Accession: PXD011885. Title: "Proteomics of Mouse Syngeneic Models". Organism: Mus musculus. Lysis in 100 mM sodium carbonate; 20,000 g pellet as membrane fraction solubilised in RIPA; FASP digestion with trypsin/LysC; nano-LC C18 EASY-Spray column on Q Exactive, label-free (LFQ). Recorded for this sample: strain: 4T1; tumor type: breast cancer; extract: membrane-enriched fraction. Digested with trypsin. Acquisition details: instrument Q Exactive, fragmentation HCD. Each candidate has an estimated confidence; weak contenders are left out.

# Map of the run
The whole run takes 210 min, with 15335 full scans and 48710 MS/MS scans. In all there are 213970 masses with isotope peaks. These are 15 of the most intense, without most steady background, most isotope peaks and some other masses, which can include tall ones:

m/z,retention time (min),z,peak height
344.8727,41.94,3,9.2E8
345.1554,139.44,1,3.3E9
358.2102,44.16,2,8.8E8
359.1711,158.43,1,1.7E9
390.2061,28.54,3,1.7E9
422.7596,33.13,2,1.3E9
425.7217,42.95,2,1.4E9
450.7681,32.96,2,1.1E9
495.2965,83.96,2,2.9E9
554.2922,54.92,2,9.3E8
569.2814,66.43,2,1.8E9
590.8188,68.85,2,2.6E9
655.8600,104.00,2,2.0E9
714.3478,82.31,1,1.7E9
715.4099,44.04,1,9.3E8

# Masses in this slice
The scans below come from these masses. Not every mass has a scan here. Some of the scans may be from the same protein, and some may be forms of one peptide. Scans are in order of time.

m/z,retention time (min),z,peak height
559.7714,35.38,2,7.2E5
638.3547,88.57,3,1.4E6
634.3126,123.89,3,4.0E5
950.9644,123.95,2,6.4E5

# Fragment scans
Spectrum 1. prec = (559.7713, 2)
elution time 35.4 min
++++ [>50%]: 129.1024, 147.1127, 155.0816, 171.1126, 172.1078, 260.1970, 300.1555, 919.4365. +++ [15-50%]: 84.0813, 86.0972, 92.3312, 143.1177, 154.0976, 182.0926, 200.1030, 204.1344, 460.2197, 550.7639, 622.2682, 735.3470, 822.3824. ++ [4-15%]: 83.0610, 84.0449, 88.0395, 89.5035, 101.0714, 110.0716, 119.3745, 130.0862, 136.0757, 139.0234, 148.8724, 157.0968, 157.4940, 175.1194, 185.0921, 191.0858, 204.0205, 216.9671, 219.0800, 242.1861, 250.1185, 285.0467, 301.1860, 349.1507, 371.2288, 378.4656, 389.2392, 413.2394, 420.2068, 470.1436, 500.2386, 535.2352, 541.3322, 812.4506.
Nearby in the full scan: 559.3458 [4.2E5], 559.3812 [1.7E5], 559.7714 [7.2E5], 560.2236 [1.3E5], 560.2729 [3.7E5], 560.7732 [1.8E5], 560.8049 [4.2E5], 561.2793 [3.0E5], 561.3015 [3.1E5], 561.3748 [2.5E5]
Leading candidate: QAPSISDSEGK
Confidence: 99%
Marked peaks:
Imm-E-H2O 84.0449
Imm-K-NH3 84.0813
Imm-L/I 86.0972
Imm-D 88.0395
a1 101.0714
y1-H2O 129.1024
y1-NH3 130.0862
y1 147.1127
internal PS-CO 157.0968
a2 172.1078
b2-H2O 182.0926
internal PS 185.0921
b2 200.1030
y2 204.1344
y4 420.2068
y9^2 460.2197
internal PSISD 500.2386
y5 535.2352
p-H2O^2 550.7639
y6 622.2682
y7 735.3470
y8 822.3824
y9 919.4365

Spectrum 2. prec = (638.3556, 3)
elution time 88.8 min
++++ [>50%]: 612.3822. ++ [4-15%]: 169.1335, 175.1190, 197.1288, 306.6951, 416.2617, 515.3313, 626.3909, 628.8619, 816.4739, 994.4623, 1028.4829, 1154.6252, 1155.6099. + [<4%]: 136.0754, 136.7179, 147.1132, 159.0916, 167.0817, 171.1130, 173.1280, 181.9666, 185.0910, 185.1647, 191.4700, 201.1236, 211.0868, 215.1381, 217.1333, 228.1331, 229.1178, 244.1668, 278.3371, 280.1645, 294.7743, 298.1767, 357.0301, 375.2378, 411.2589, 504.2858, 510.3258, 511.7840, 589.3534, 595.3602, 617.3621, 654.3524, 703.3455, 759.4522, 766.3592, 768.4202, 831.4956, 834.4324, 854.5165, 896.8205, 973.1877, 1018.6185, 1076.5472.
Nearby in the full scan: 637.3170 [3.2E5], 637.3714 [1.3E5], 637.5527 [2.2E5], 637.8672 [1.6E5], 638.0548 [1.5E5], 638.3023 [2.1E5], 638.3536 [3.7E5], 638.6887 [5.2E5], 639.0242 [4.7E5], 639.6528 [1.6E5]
Leading candidate: SKPVTIVEENGFPVLQR
Confidence: 90%
Marked peaks:
internal PV-CO 169.1335
internal VT-CO 173.1280
y1 175.1190
internal PV 197.1288
internal VT 201.1236
internal TI 215.1381
internal VE 229.1178
internal PVT-H2O 280.1645
internal PVT 298.1767
y5^2 306.6951
internal PVTI 411.2589
y3 416.2617
internal PVTIV 510.3258
y4 515.3313
y5-NH3 595.3602
y5 612.3822
b6 626.3909
y6 759.4522
y7 816.4739

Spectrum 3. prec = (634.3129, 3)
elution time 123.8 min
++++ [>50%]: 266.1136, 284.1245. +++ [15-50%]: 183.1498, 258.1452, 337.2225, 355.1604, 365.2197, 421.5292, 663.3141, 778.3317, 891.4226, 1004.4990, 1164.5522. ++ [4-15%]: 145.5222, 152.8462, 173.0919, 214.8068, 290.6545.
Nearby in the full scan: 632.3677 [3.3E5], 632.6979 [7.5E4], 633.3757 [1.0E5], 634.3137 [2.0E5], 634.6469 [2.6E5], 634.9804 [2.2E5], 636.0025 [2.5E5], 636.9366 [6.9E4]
Leading candidate: [+42.0106]-GTTAPGPIC[+57.0215]LLDLC[+57.0215]DQK
Confidence: 90%
Marked peaks:
a2 173.0919
y2-NH3 258.1452
b3-H2O 284.1245
b4-H2O 355.1604
internal PGPI 365.2197
y5 663.3141
y6 778.3317
y7 891.4226
y8 1004.4990
y9 1164.5522

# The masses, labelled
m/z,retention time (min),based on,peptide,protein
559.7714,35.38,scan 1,QAPSISDSEGK,Rrp8
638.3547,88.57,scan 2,SKPVTIVEENGFPVLQR,Incenp
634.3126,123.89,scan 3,[+42.0106]-GTTAPGPIC[+57.0215]LLDLC[+57.0215]DQK,Incenp
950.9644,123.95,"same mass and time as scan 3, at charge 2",[+42.0106]-GTTAPGPIC[+57.0215]LLDLC[+57.0215]DQK,Incenp

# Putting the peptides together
- Scans 2 and 3: 2 peptides of Inner centromere protein (Incenp, Q9WU62). These scans cover residues 2-18 and 103-119 of its 880 residues.